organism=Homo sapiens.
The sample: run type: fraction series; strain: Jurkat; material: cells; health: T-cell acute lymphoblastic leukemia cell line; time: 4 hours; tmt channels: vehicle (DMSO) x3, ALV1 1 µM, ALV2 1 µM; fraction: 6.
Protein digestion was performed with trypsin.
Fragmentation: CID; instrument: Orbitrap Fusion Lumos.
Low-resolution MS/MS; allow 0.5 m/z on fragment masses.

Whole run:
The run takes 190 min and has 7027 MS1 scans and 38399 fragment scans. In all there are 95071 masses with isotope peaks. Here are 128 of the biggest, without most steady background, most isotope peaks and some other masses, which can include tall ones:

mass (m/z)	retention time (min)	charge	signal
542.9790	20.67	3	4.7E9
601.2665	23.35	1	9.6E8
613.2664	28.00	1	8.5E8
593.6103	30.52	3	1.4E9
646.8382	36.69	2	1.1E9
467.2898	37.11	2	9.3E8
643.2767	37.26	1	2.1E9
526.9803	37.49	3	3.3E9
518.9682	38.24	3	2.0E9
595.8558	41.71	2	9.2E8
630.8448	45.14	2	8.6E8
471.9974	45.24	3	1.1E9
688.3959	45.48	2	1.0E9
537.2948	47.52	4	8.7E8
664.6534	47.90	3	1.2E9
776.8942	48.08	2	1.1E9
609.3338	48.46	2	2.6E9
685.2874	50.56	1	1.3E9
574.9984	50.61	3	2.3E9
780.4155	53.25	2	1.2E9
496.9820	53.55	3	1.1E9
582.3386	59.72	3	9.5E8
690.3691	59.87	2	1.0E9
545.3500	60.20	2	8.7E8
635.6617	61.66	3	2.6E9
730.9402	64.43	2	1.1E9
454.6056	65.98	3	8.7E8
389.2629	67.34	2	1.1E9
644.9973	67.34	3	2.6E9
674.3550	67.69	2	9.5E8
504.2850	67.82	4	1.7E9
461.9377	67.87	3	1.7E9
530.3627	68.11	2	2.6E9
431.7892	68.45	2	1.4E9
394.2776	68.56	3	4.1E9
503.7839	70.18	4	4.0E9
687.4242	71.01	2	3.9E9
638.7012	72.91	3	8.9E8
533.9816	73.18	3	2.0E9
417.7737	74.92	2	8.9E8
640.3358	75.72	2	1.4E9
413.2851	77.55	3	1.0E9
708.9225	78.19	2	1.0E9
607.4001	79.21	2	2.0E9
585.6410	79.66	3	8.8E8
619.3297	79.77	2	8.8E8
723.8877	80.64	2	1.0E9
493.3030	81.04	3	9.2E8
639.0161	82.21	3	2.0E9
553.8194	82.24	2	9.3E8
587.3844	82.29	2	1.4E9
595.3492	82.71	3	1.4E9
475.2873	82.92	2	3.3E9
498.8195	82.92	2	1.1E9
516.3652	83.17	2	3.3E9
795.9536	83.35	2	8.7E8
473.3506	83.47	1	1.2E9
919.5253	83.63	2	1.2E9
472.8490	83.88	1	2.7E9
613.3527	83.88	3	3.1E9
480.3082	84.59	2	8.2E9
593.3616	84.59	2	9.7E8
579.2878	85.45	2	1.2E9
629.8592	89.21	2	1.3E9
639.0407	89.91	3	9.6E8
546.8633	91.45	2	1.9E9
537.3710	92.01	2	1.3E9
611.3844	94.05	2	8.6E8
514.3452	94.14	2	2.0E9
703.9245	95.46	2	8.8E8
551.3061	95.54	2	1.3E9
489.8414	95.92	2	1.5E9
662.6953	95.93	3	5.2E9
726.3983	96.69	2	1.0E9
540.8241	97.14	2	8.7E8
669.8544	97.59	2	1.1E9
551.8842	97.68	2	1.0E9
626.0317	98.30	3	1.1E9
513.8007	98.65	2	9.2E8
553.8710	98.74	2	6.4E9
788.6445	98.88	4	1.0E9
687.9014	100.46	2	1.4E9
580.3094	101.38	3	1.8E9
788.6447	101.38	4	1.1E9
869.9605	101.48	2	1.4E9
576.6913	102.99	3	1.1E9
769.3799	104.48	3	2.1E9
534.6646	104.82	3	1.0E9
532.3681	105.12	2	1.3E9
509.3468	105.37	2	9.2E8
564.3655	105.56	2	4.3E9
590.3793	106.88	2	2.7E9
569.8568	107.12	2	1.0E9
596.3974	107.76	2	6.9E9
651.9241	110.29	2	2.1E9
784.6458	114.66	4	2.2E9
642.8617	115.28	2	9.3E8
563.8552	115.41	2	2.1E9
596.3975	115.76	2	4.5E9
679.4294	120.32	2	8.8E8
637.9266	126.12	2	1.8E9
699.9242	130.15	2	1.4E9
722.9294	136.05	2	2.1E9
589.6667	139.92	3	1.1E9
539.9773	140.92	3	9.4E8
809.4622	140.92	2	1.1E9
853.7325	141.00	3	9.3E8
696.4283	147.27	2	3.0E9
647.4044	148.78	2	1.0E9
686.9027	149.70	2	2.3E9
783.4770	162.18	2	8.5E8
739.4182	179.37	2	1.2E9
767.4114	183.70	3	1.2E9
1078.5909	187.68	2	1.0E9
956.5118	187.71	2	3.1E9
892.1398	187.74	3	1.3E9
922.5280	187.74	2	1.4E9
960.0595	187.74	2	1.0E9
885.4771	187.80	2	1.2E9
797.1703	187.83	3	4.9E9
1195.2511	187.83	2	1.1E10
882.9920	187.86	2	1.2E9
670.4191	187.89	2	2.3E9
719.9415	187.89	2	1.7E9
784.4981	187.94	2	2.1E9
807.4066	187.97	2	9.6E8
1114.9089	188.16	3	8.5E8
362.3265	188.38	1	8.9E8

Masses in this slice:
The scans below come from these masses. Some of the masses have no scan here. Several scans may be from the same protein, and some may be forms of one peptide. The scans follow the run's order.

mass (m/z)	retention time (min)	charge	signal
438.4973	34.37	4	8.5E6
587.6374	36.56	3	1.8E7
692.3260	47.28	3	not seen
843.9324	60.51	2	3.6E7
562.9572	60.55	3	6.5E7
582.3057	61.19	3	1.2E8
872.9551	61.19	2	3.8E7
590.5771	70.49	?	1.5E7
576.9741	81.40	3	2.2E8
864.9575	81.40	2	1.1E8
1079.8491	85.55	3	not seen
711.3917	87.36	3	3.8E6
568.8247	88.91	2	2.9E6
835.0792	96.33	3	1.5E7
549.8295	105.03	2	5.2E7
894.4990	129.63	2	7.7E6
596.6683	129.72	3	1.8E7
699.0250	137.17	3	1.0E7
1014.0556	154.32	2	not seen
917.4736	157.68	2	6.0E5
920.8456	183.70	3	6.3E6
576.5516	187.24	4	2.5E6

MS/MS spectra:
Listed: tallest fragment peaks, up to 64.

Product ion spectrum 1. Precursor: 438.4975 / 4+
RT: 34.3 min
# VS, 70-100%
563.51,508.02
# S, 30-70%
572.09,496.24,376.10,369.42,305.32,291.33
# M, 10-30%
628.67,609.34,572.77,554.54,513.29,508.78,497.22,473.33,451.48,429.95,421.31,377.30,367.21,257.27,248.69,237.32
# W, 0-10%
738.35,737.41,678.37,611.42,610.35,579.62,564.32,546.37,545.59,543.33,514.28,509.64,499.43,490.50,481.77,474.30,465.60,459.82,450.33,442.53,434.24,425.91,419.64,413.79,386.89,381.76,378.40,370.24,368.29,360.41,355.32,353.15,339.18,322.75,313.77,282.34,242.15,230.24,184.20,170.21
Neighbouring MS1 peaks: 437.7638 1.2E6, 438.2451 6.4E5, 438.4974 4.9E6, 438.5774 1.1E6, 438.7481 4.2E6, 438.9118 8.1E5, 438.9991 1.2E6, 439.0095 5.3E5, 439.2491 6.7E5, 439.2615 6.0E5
Candidate: [+229.1629]-HELQLEQMHK[+229.1629]
Confidence: 0.99
Alternative assignments: none
Protein: Serine/threonine-protein kinase 10 (STK10, O94804)
Annotated peaks: 248.69 [b2^2] | 257.27 [y2^2] | 305.32 [b3^2] | 367.21 [b1] | 368.29 [b1 iso1] | 369.42 [b4^2] | 376.10 [y1] | 386.89 [y4^2] | 425.91 [b5^2] | 451.48 [y5^2] | 490.50 [b6^2] | 496.24 [b2] | 497.22 [b2 iso1] | 508.02 [y6^2] | 513.29 [y2] | 514.28 [y2 iso1] | 554.54 [b7^2] | 572.09 [y7^2] | 609.34 [b3] | 628.67 [y8^2] | 737.41 [b4]

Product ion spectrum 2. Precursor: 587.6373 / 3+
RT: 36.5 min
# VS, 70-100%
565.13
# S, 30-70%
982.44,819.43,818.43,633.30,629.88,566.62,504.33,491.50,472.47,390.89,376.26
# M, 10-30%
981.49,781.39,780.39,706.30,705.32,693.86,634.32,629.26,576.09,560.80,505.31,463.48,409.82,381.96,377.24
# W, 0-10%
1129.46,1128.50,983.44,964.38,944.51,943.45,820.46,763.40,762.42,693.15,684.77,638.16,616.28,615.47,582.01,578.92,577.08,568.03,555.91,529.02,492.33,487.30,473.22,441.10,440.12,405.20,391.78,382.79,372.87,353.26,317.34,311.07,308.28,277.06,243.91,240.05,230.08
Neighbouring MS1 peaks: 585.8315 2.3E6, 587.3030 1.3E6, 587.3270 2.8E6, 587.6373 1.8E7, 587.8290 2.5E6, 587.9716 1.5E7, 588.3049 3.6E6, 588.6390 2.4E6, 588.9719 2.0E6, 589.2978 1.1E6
Candidate: [+229.1629]-M[+15.9949]AQELYM[+15.9949]EQK[+229.1629]
Confidence: 0.99
Alternative assignments: none
Protein: Eukaryotic translation initiation factor 3 subunit B (EIF3B, P55884)
Annotated peaks: 317.34 [y3^2] | 376.26 [y1] | 390.89 [y4^2] | 409.82 [b5^2] | 472.47 [y5^2] | 487.30 [y2-NH3] | 491.50 [b6^2] | 504.33 [y2] | 505.31 [y2 iso1] | 529.02 [y6^2] | 565.13 [b7^2] | 629.26 [b8^2] | 633.30 [y3] | 705.32 [b4] | 762.42 [y4-H2O] | 763.40 [y4-NH3] | 780.39 [y4] | 818.43 [b5] | 943.45 [y5] | 981.49 [b6] | 1128.50 [b7]

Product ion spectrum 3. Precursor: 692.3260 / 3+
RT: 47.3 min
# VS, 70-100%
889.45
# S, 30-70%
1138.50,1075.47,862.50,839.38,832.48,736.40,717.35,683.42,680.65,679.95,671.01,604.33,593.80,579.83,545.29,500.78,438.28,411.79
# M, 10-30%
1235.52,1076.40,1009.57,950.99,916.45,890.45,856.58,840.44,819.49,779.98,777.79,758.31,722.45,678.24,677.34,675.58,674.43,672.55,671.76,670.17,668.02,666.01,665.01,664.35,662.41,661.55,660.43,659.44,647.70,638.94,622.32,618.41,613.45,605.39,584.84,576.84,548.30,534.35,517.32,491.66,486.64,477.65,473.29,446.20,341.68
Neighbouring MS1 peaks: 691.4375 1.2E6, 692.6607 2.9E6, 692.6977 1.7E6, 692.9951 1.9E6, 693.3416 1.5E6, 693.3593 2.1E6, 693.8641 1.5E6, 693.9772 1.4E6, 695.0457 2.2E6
Candidate: [+229.1629]-HAPM[+15.9949]GTC[+57.0215]WGDISENVR
Confidence: 0.99
Alternative assignments: none
Protein: MBT domain-containing protein 1 (MBTD1, Q05BQ5)
Annotated peaks: 341.68 [b4^2] | 438.28 [b2] | 500.78 [b7^2] | 517.32 [y4] | 584.84 [b8-H2O^2] | 593.80 [b8^2] | 604.33 [y5] | 605.39 [y5 iso1] | 613.45 [b9-H2O^2] | 618.41 [y10^2] | 622.32 [b9^2] | 664.35 [b4-H2O] | 671.01 [b10-H2O^2] | 679.95 [b10^2] | 717.35 [y6] | 736.40 [b11^2] | 779.98 [b12^2] | 819.49 [y14^2] | 832.48 [y7] | 889.45 [y8] | 890.45 [y8 iso1] | 950.99 [b15^2] | 1075.47 [y9] | 1076.40 [y9 iso1] | 1235.52 [y10]

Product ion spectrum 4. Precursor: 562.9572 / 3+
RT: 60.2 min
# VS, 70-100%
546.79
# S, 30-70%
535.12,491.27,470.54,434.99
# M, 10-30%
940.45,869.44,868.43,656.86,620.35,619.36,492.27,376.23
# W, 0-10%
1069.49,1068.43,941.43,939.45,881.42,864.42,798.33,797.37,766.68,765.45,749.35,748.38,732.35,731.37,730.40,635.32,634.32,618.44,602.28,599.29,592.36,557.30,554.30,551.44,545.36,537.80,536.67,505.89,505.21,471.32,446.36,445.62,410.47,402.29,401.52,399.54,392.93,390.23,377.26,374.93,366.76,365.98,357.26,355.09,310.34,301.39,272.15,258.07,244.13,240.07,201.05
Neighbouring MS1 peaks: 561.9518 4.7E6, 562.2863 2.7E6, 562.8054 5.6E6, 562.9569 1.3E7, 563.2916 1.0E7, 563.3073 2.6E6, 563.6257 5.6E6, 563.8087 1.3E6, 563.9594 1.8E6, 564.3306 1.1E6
Candidate: [+229.1629]-C[+57.0215]PFYAAEQDK[+229.1629]
Confidence: 0.99
Alternative assignments: none
Protein: Heme oxygenase 2 (HMOX2, P30519)
Annotated peaks: 376.23 [y1] | 377.26 [y1 iso1] | 390.23 [b1] | 434.99 [b5^2] | 470.54 [b6^2] | 491.27 [y2] | 492.27 [y2 iso1] | 535.12 [b7^2] | 602.28 [y3-NH3] | 619.36 [y3] | 620.35 [y3 iso1] | 634.32 [b3] | 731.37 [y4-NH3] | 732.35 [y4-NH3 iso1] | 748.38 [y4] | 797.37 [b4] | 868.43 [b5] | 939.45 [b6] | 1068.43 [b7]

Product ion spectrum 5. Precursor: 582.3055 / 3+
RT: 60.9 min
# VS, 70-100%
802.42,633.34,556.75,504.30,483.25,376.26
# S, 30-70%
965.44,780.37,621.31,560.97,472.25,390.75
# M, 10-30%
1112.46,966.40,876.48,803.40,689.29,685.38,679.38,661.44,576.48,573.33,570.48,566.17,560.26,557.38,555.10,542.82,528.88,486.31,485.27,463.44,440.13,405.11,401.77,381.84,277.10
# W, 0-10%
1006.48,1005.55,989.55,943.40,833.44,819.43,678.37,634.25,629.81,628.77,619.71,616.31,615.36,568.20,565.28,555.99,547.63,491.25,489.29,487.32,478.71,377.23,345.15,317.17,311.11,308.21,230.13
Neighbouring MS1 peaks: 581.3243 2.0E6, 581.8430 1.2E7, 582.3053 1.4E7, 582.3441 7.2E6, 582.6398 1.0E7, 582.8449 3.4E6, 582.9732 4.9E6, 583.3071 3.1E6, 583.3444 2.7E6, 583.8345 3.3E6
Against scan 2, the neutral mass is about 16.00 Da lighter. Shared peaks include scan 2's y2, y3, y3^2, y4, y4^2, y5, y5^2 and y6^2. Shifted by that mass, divided by the ion's charge: that scan's b4 to 689.29, b5 to 802.42, b5^2 to 401.77, b6 to 965.44, b6^2 to 483.25.
Candidate: [+229.1629]-MAQELYM[+15.9949]EQK[+229.1629]
Confidence: 0.99
Alternative assignments: none
Protein: Eukaryotic translation initiation factor 3 subunit B (EIF3B, P55884)
Annotated peaks: 317.17 [y3^2] | 345.15 [b4^2] | 376.26 [y1] | 377.23 [y1 iso1] | 390.75 [y4^2] | 401.77 [b5^2] | 472.25 [y5^2] | 483.25 [b6^2] | 486.31 [y2-H2O] | 504.30 [y2] | 528.88 [y6^2] | 547.63 [b7-H2O^2] | 556.75 [b7^2] | 560.26 [b3] | 576.48 [p-H2O^3] | 615.36 [y3-H2O] | 621.31 [b8^2] | 633.34 [y3] | 634.25 [y3 iso1] | 685.38 [b9^2] | 689.29 [b4] | 780.37 [y4] | 802.42 [b5] | 803.40 [b5 iso1] | 943.40 [y5] | 965.44 [b6] | 966.40 [b6 iso1] | 1112.46 [b7]

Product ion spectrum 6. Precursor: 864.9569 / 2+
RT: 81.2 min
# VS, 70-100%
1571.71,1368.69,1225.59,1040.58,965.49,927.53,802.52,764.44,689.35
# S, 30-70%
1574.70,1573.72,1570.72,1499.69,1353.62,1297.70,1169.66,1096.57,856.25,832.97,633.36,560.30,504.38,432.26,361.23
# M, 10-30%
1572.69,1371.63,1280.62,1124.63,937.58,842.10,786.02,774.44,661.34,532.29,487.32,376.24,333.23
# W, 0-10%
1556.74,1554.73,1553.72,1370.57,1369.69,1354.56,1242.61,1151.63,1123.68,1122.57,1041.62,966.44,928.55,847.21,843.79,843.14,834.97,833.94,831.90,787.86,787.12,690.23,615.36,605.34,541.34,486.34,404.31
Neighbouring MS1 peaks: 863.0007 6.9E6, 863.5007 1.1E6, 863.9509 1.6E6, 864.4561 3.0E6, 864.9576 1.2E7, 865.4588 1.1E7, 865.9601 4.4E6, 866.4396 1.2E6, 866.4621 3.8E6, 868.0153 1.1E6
Compared with scan 5, the neutral mass is about 16.00 Da lighter. The peaks in common include that scan's b3, b4, b5, b6, y1, y2 and y3. Moved by the same mass: that scan's b7 to 1096.57, y4 to 764.44, y5 to 927.53.
Candidate: [+229.1629]-MAQELYMEQK[+229.1629]
Confidence: 0.99
Alternative assignments: none
Protein: Eukaryotic translation initiation factor 3 subunit B (EIF3B, P55884)
Annotated peaks: 333.23 [a1] | 361.23 [b1] | 376.24 [y1] | 404.31 [a2] | 432.26 [b2] | 486.34 [y2-H2O] | 487.32 [y2-NH3] | 504.38 [y2] | 532.29 [a3] | 560.30 [b3] | 615.36 [y3-H2O] | 633.36 [y3] | 661.34 [a4] | 689.35 [b4] | 690.23 [b4 iso1] | 764.44 [y4] | 774.44 [a5] | 802.52 [b5] | 856.25 [p-H2O^2] | 927.53 [y5] | 928.55 [y5 iso1] | 937.58 [a6] | 965.49 [b6] | 966.44 [b6 iso1] | 1040.58 [y6] | 1041.62 [y6 iso1] | 1096.57 [b7] | 1151.63 [y7-H2O] | 1169.66 [y7] | 1225.59 [b8] | 1280.62 [y8-NH3] | 1297.70 [y8] | 1353.62 [b9] | 1354.56 [b9 iso1] | 1368.69 [y9] | 1369.69 [y9 iso1]

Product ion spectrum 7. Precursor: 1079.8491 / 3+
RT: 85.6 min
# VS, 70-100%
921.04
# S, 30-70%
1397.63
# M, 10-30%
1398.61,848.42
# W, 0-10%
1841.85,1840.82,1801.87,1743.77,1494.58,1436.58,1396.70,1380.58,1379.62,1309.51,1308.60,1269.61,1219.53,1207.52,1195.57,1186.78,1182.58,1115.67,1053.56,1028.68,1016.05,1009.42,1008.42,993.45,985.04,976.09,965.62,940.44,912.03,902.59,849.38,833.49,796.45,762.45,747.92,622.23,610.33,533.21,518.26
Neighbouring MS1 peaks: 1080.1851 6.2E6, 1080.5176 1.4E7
Candidate: [+229.1629]-PGPEGEGSLESQPPPLQTQAC[+57.0215]PESSC[+57.0215]LR
Confidence: 0.99
Alternative assignments: none
Protein: Protein HEXIM1 (HEXIM1, O94992)
Annotated peaks: 610.33 [b4] | 848.42 [y7] | 849.38 [y7 iso1] | 912.03 [y16-H2O^2] | 921.04 [y16^2] | 940.44 [b8] | 965.62 [b17^2] | 985.04 [y17^2] | 1008.42 [y8] | 1009.42 [y8 iso1] | 1016.05 [b18^2] | 1028.68 [y18^2] | 1053.56 [b9] | 1115.67 [b20^2] | 1182.58 [b10] | 1195.57 [b21^2] | 1207.52 [y10] | 1269.61 [b11] | 1308.60 [y11] | 1309.51 [y11 iso1] | 1397.63 [b12] | 1398.61 [b12 iso1] | 1436.58 [y12] | 1743.77 [y15] | 1801.87 [b16] | 1840.82 [y16] | 1841.85 [y16 iso1]

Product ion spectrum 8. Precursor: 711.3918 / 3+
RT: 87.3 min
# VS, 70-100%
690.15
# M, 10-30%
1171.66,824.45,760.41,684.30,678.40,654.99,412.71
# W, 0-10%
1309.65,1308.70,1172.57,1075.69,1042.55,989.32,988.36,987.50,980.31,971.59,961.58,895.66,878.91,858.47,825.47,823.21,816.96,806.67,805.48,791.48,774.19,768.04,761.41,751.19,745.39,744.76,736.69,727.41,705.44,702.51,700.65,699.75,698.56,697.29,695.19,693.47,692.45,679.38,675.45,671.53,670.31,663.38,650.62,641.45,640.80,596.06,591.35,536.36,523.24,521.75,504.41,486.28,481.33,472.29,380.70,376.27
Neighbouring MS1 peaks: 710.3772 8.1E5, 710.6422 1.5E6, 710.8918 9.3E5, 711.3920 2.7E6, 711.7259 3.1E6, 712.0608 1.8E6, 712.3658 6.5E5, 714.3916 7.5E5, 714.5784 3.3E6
Candidate: [+229.1629]-LLNSSNIAEHPGFM[+15.9949]K[+229.1629]
Confidence: 0.99
Alternative assignments: none
Protein: CCR4-NOT transcription complex subunit 10 (CNOT10, Q9H9A5)
Annotated peaks: 376.27 [y1] | 412.71 [y5^2] | 481.33 [y6^2] | 486.28 [b7^2] | 523.24 [y2] | 654.99 [b10^2] | 670.31 [y3] | 805.48 [b13^2] | 824.45 [y5] | 825.47 [y5 iso1] | 858.47 [b6] | 895.66 [y14^2] | 971.59 [b7] | 1042.55 [b8] | 1171.66 [b9] | 1172.57 [b9 iso1] | 1308.70 [b10] | 1309.65 [b10 iso1]

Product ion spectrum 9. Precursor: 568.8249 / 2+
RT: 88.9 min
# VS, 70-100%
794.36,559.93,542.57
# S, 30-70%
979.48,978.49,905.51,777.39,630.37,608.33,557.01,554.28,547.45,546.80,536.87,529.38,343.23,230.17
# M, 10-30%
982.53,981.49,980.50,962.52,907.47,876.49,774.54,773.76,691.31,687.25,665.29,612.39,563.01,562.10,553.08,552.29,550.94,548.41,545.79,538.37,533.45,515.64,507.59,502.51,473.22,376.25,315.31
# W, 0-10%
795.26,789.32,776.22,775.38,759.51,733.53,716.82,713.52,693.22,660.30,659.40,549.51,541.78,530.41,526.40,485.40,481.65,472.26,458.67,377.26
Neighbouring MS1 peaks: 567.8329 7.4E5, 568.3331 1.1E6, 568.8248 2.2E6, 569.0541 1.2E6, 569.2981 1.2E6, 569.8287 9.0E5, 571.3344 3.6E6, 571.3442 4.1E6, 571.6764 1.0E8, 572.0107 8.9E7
Candidate: [+229.1629]-LWTFQGR
Confidence: 0.99
Alternative assignments: none
Protein: Eukaryotic translation initiation factor 3 subunit B (EIF3B, P55884)
Annotated peaks: 315.31 [a1] | 343.23 [b1] | 529.38 [b2] | 530.41 [b2 iso1] | 559.93 [p-H2O^2] | 608.33 [y5] | 612.39 [b3-H2O] | 630.37 [b3] | 759.51 [b4-H2O] | 777.39 [b4] | 794.36 [y6] | 795.26 [y6 iso1] | 905.51 [b5] | 962.52 [b6]

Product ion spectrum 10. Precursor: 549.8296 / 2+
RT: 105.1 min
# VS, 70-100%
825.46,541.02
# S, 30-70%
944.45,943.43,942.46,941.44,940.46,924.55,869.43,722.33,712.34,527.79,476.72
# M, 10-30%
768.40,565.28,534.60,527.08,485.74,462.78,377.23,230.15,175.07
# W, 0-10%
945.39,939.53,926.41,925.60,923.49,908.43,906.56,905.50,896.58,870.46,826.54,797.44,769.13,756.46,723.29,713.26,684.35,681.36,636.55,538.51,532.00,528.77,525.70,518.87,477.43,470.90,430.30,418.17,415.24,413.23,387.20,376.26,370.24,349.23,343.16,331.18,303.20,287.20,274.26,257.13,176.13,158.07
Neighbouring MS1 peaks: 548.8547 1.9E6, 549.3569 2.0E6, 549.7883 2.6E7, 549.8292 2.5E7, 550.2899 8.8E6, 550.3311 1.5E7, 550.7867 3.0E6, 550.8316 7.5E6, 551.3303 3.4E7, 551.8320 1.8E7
Candidate: [+229.1629]-TSFFLVR
Confidence: 0.99
Alternative assignments: none
Protein: ATP-dependent RNA helicase DDX54 (DDX54, Q8TDD1)
Annotated peaks: 158.07 [y1-NH3] | 175.07 [y1] | 257.13 [y2-NH3] | 274.26 [y2] | 303.20 [a1] | 331.18 [b1] | 370.24 [y3-NH3] | 387.20 [y3] | 418.17 [b2] | 541.02 [p-H2O^2] | 565.28 [b3] | 681.36 [y5] | 684.35 [a4] | 712.34 [b4] | 713.26 [b4 iso1] | 768.40 [y6] | 797.44 [a5] | 825.46 [b5] | 826.54 [b5 iso1] | 924.55 [b6] | 925.60 [b6 iso1]

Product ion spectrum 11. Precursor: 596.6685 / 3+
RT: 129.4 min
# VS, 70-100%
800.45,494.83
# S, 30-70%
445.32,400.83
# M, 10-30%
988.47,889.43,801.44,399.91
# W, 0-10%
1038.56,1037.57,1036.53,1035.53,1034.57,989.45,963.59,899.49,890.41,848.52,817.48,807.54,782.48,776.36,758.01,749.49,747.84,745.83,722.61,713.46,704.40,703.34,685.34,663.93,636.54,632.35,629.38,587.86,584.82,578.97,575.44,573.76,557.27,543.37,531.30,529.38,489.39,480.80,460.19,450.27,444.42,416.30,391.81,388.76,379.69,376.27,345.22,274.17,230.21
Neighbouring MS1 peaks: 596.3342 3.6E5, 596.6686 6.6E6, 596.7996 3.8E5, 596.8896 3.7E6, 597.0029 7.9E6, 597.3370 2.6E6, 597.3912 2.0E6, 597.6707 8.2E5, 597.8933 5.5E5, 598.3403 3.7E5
Candidate: [+229.1629]-ADLSC[+57.0215]LVPATSVAVR
Confidence: 0.99
Alternative assignments: none
Protein: Protein FAM98C (FAM98C, Q17RN3)
Annotated peaks: 274.17 [y2] | 345.22 [y3] | 400.83 [y8^2] | 444.42 [y4] | 445.32 [b6^2] | 450.27 [y9^2] | 494.83 [b7^2] | 529.38 [b3] | 531.30 [y5] | 629.38 [b10^2] | 632.35 [y6] | 663.93 [b11-H2O^2] | 685.34 [y7-H2O] | 703.34 [y7] | 713.46 [b12-H2O^2] | 758.01 [b13^2] | 776.36 [b5] | 782.48 [y8-H2O] | 800.45 [y8] | 801.44 [y8 iso1] | 807.54 [b14^2] | 889.43 [b6] | 890.41 [b6 iso1] | 899.49 [y9] | 988.47 [b7] | 989.45 [b7 iso1]

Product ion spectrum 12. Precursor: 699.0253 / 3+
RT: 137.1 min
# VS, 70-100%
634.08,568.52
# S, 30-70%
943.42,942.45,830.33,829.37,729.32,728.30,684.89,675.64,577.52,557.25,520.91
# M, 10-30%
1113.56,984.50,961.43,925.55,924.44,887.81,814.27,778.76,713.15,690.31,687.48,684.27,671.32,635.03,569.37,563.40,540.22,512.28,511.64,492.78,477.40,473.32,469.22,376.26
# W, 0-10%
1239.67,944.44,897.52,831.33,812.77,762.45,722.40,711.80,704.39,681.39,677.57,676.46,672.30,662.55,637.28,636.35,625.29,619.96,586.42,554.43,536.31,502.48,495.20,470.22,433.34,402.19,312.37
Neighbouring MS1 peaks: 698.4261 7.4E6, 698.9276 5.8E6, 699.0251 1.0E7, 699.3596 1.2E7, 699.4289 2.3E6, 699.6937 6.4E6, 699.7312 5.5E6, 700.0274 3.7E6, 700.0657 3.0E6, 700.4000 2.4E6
Candidate: [+229.1629]-QHQAGSDSLLTGMAFFR
Confidence: 0.99
Alternative assignments: none
Protein: CCR4-NOT transcription complex subunit 8 (CNOT8, Q9UFF9)
Annotated peaks: 312.37 [b3^2] | 376.26 [b5^2] | 469.22 [y3] | 477.40 [b7^2] | 495.20 [b2] | 520.91 [b8^2] | 540.22 [y4] | 568.52 [b9-H2O^2] | 577.52 [b9^2] | 634.08 [b10^2] | 671.32 [y5] | 684.27 [b11^2] | 713.15 [b12^2] | 728.30 [y6] | 778.76 [b13^2] | 814.27 [b14^2] | 829.37 [y7] | 887.81 [b15^2] | 942.45 [y8] | 961.43 [b16^2] | 1239.67 [y11-H2O]

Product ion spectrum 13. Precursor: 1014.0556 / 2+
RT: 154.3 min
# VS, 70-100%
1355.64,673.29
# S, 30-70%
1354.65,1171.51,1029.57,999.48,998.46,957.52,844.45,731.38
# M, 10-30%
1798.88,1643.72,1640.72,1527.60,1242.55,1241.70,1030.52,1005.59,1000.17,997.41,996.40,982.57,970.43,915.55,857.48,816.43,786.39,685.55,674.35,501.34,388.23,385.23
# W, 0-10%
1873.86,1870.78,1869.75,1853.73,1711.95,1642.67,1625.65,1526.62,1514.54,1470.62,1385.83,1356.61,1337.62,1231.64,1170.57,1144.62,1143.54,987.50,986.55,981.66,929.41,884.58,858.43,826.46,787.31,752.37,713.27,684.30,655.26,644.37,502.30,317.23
Candidate: [+229.1629]-SALGDLAGDNSLGLEPLR
Confidence: 0.99
Alternative assignments: none
Protein: E3 ubiquitin-protein ligase RNF130 (RNF130, Q86XS8)
Annotated peaks: 317.23 [b1] | 385.23 [y3] | 388.23 [b2] | 501.34 [b3] | 655.26 [b5-H2O] | 673.29 [b5] | 674.35 [b5 iso1] | 684.30 [y6] | 786.39 [b6] | 787.31 [b6 iso1] | 857.48 [b7] | 858.43 [b7 iso1] | 884.58 [y8] | 981.66 [y9-NH3] | 998.46 [y9] | 1029.57 [b9] | 1030.52 [b9 iso1] | 1143.54 [b10] | 1170.57 [y11] | 1241.70 [y12] | 1242.55 [y12 iso1] | 1337.62 [y13-NH3] | 1354.65 [y13] | 1526.62 [y15] | 1625.65 [b15-NH3]

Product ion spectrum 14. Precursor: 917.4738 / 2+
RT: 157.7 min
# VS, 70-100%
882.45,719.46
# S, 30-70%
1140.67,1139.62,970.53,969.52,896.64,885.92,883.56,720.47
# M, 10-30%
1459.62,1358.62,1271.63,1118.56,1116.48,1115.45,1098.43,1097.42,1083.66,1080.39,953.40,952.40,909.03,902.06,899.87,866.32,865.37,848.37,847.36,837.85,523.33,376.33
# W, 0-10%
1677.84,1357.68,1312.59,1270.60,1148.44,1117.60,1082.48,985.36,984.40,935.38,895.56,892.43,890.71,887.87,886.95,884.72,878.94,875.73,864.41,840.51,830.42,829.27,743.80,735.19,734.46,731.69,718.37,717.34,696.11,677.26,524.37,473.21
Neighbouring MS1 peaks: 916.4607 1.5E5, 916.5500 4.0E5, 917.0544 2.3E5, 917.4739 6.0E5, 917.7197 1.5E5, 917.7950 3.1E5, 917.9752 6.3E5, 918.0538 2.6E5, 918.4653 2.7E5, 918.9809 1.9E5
Candidate: SGGFQSMGLSYPVFK[+229.1629]
Confidence: 0.99
Alternative assignments: none
Protein: ATP-dependent RNA helicase DDX54 (DDX54, Q8TDD1)
Annotated peaks: 376.33 [y1] | 523.33 [y2] | 677.26 [b7-H2O] | 719.46 [y4] | 735.19 [b8-NH3] | 847.36 [b9-H2O] | 848.37 [b9-NH3] | 864.41 [y5-H2O] | 865.37 [b9] | 882.45 [y5] | 883.56 [y5 iso1] | 935.38 [b10-NH3] | 952.40 [b10] | 969.52 [y6] | 1082.48 [y7] | 1097.42 [b11-H2O] | 1098.43 [b11-NH3] | 1115.45 [b11] | 1139.62 [y8] | 1270.60 [y9] | 1357.68 [y10]

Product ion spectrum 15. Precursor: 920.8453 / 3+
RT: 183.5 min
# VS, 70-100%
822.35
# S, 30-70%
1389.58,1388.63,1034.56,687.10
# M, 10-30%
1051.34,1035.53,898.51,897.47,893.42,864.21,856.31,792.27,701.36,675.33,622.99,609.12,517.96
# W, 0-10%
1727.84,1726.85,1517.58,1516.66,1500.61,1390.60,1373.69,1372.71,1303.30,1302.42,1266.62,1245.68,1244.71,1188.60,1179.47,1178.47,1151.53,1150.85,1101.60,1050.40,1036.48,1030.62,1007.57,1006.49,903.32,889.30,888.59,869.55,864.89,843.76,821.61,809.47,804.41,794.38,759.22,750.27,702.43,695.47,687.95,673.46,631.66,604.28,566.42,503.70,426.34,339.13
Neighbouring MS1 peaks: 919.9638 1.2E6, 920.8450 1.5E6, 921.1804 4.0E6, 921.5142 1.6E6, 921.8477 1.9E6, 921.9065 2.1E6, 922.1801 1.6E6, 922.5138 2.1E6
Candidate: [+229.1629]-PVFQPVHPIQPIQMPAFTTVQR
Confidence: 0.99
Alternative assignments: none
Protein: CCR4-NOT transcription complex subunit 10 (CNOT10, Q9H9A5)
Annotated peaks: 426.34 [b2] | 517.96 [b7^2] | 566.42 [b8^2] | 604.28 [y5] | 622.99 [b9^2] | 687.10 [b10^2] | 701.36 [b4] | 702.43 [b4 iso1] | 792.27 [b12^2] | 804.41 [y7-H2O] | 822.35 [y7] | 856.31 [b13^2] | 864.21 [y15^2] | 897.47 [b6] | 898.51 [b6 iso1] | 1030.62 [y18^2] | 1034.56 [b7] | 1035.53 [b7 iso1] | 1050.40 [y9] | 1178.47 [y10] | 1244.71 [b9] | 1245.68 [b9 iso1] | 1372.71 [b10] | 1373.69 [b10 iso1] | 1388.63 [y12] | 1516.66 [y13] | 1726.85 [y15] | 1727.84 [y15 iso1]

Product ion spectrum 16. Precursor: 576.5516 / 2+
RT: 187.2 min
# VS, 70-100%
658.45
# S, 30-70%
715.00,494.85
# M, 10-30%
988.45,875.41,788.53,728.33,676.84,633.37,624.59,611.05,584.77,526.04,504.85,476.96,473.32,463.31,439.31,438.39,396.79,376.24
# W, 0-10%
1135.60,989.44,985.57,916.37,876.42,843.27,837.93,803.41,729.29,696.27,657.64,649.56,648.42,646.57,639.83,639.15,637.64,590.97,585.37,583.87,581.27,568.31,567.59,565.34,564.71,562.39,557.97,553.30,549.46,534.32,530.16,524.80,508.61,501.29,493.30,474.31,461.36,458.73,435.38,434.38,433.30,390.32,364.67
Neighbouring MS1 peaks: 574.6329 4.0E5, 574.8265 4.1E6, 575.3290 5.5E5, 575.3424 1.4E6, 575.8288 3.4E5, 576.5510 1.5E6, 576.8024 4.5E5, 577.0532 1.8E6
Candidate: none found

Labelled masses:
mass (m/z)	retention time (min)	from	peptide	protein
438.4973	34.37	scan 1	[+229.1629]-HELQLEQMHK[+229.1629]	STK10
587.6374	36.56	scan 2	[+229.1629]-M[+15.9949]AQELYM[+15.9949]EQK[+229.1629]	EIF3B
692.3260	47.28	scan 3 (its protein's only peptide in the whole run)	[+229.1629]-HAPM[+15.9949]GTC[+57.0215]WGDISENVR	MBTD1 (rests on one peptide)
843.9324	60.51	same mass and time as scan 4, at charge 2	[+229.1629]-C[+57.0215]PFYAAEQDK[+229.1629]	HMOX2
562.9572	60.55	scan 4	[+229.1629]-C[+57.0215]PFYAAEQDK[+229.1629]	HMOX2
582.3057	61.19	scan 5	[+229.1629]-MAQELYM[+15.9949]EQK[+229.1629]	EIF3B
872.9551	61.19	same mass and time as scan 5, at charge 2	[+229.1629]-MAQELYM[+15.9949]EQK[+229.1629]	EIF3B
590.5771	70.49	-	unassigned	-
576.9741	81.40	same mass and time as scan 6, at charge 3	[+229.1629]-MAQELYMEQK[+229.1629]	EIF3B
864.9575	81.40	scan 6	[+229.1629]-MAQELYMEQK[+229.1629]	EIF3B
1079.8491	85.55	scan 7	[+229.1629]-PGPEGEGSLESQPPPLQTQAC[+57.0215]PESSC[+57.0215]LR	HEXIM1
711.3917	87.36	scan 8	[+229.1629]-LLNSSNIAEHPGFM[+15.9949]K[+229.1629]	CNOT10
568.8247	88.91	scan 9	[+229.1629]-LWTFQGR	EIF3B
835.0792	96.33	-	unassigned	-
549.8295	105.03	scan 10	[+229.1629]-TSFFLVR	DDX54
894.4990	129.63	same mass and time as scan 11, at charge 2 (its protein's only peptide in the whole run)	[+229.1629]-ADLSC[+57.0215]LVPATSVAVR	FAM98C (rests on one peptide)
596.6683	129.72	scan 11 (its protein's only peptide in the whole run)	[+229.1629]-ADLSC[+57.0215]LVPATSVAVR	FAM98C (rests on one peptide)
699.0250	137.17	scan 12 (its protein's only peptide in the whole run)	[+229.1629]-QHQAGSDSLLTGMAFFR	CNOT8 (rests on one peptide)
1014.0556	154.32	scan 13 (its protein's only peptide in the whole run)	[+229.1629]-SALGDLAGDNSLGLEPLR	RNF130 (rests on one peptide)
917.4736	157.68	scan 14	SGGFQSMGLSYPVFK[+229.1629]	DDX54
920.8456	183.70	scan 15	[+229.1629]-PVFQPVHPIQPIQMPAFTTVQR	CNOT10
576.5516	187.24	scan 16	unassigned	-

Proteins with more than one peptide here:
- Scans 2, 5, 6 and 9: 2 peptides of Eukaryotic translation initiation factor 3 subunit B (EIF3B, P55884). These scans cover residues 683-689 and 763-772 of its 814 residues.
- Scans 8 and 15: 2 peptides of CCR4-NOT transcription complex subunit 10 (CNOT10, Q9H9A5). These scans cover residues 272-286 and 722-743 of its 744 residues.
- Scans 10 and 14: 2 peptides of ATP-dependent RNA helicase DDX54 (DDX54, Q8TDD1). These scans cover residues 95-109 and 313-319 of its 881 residues.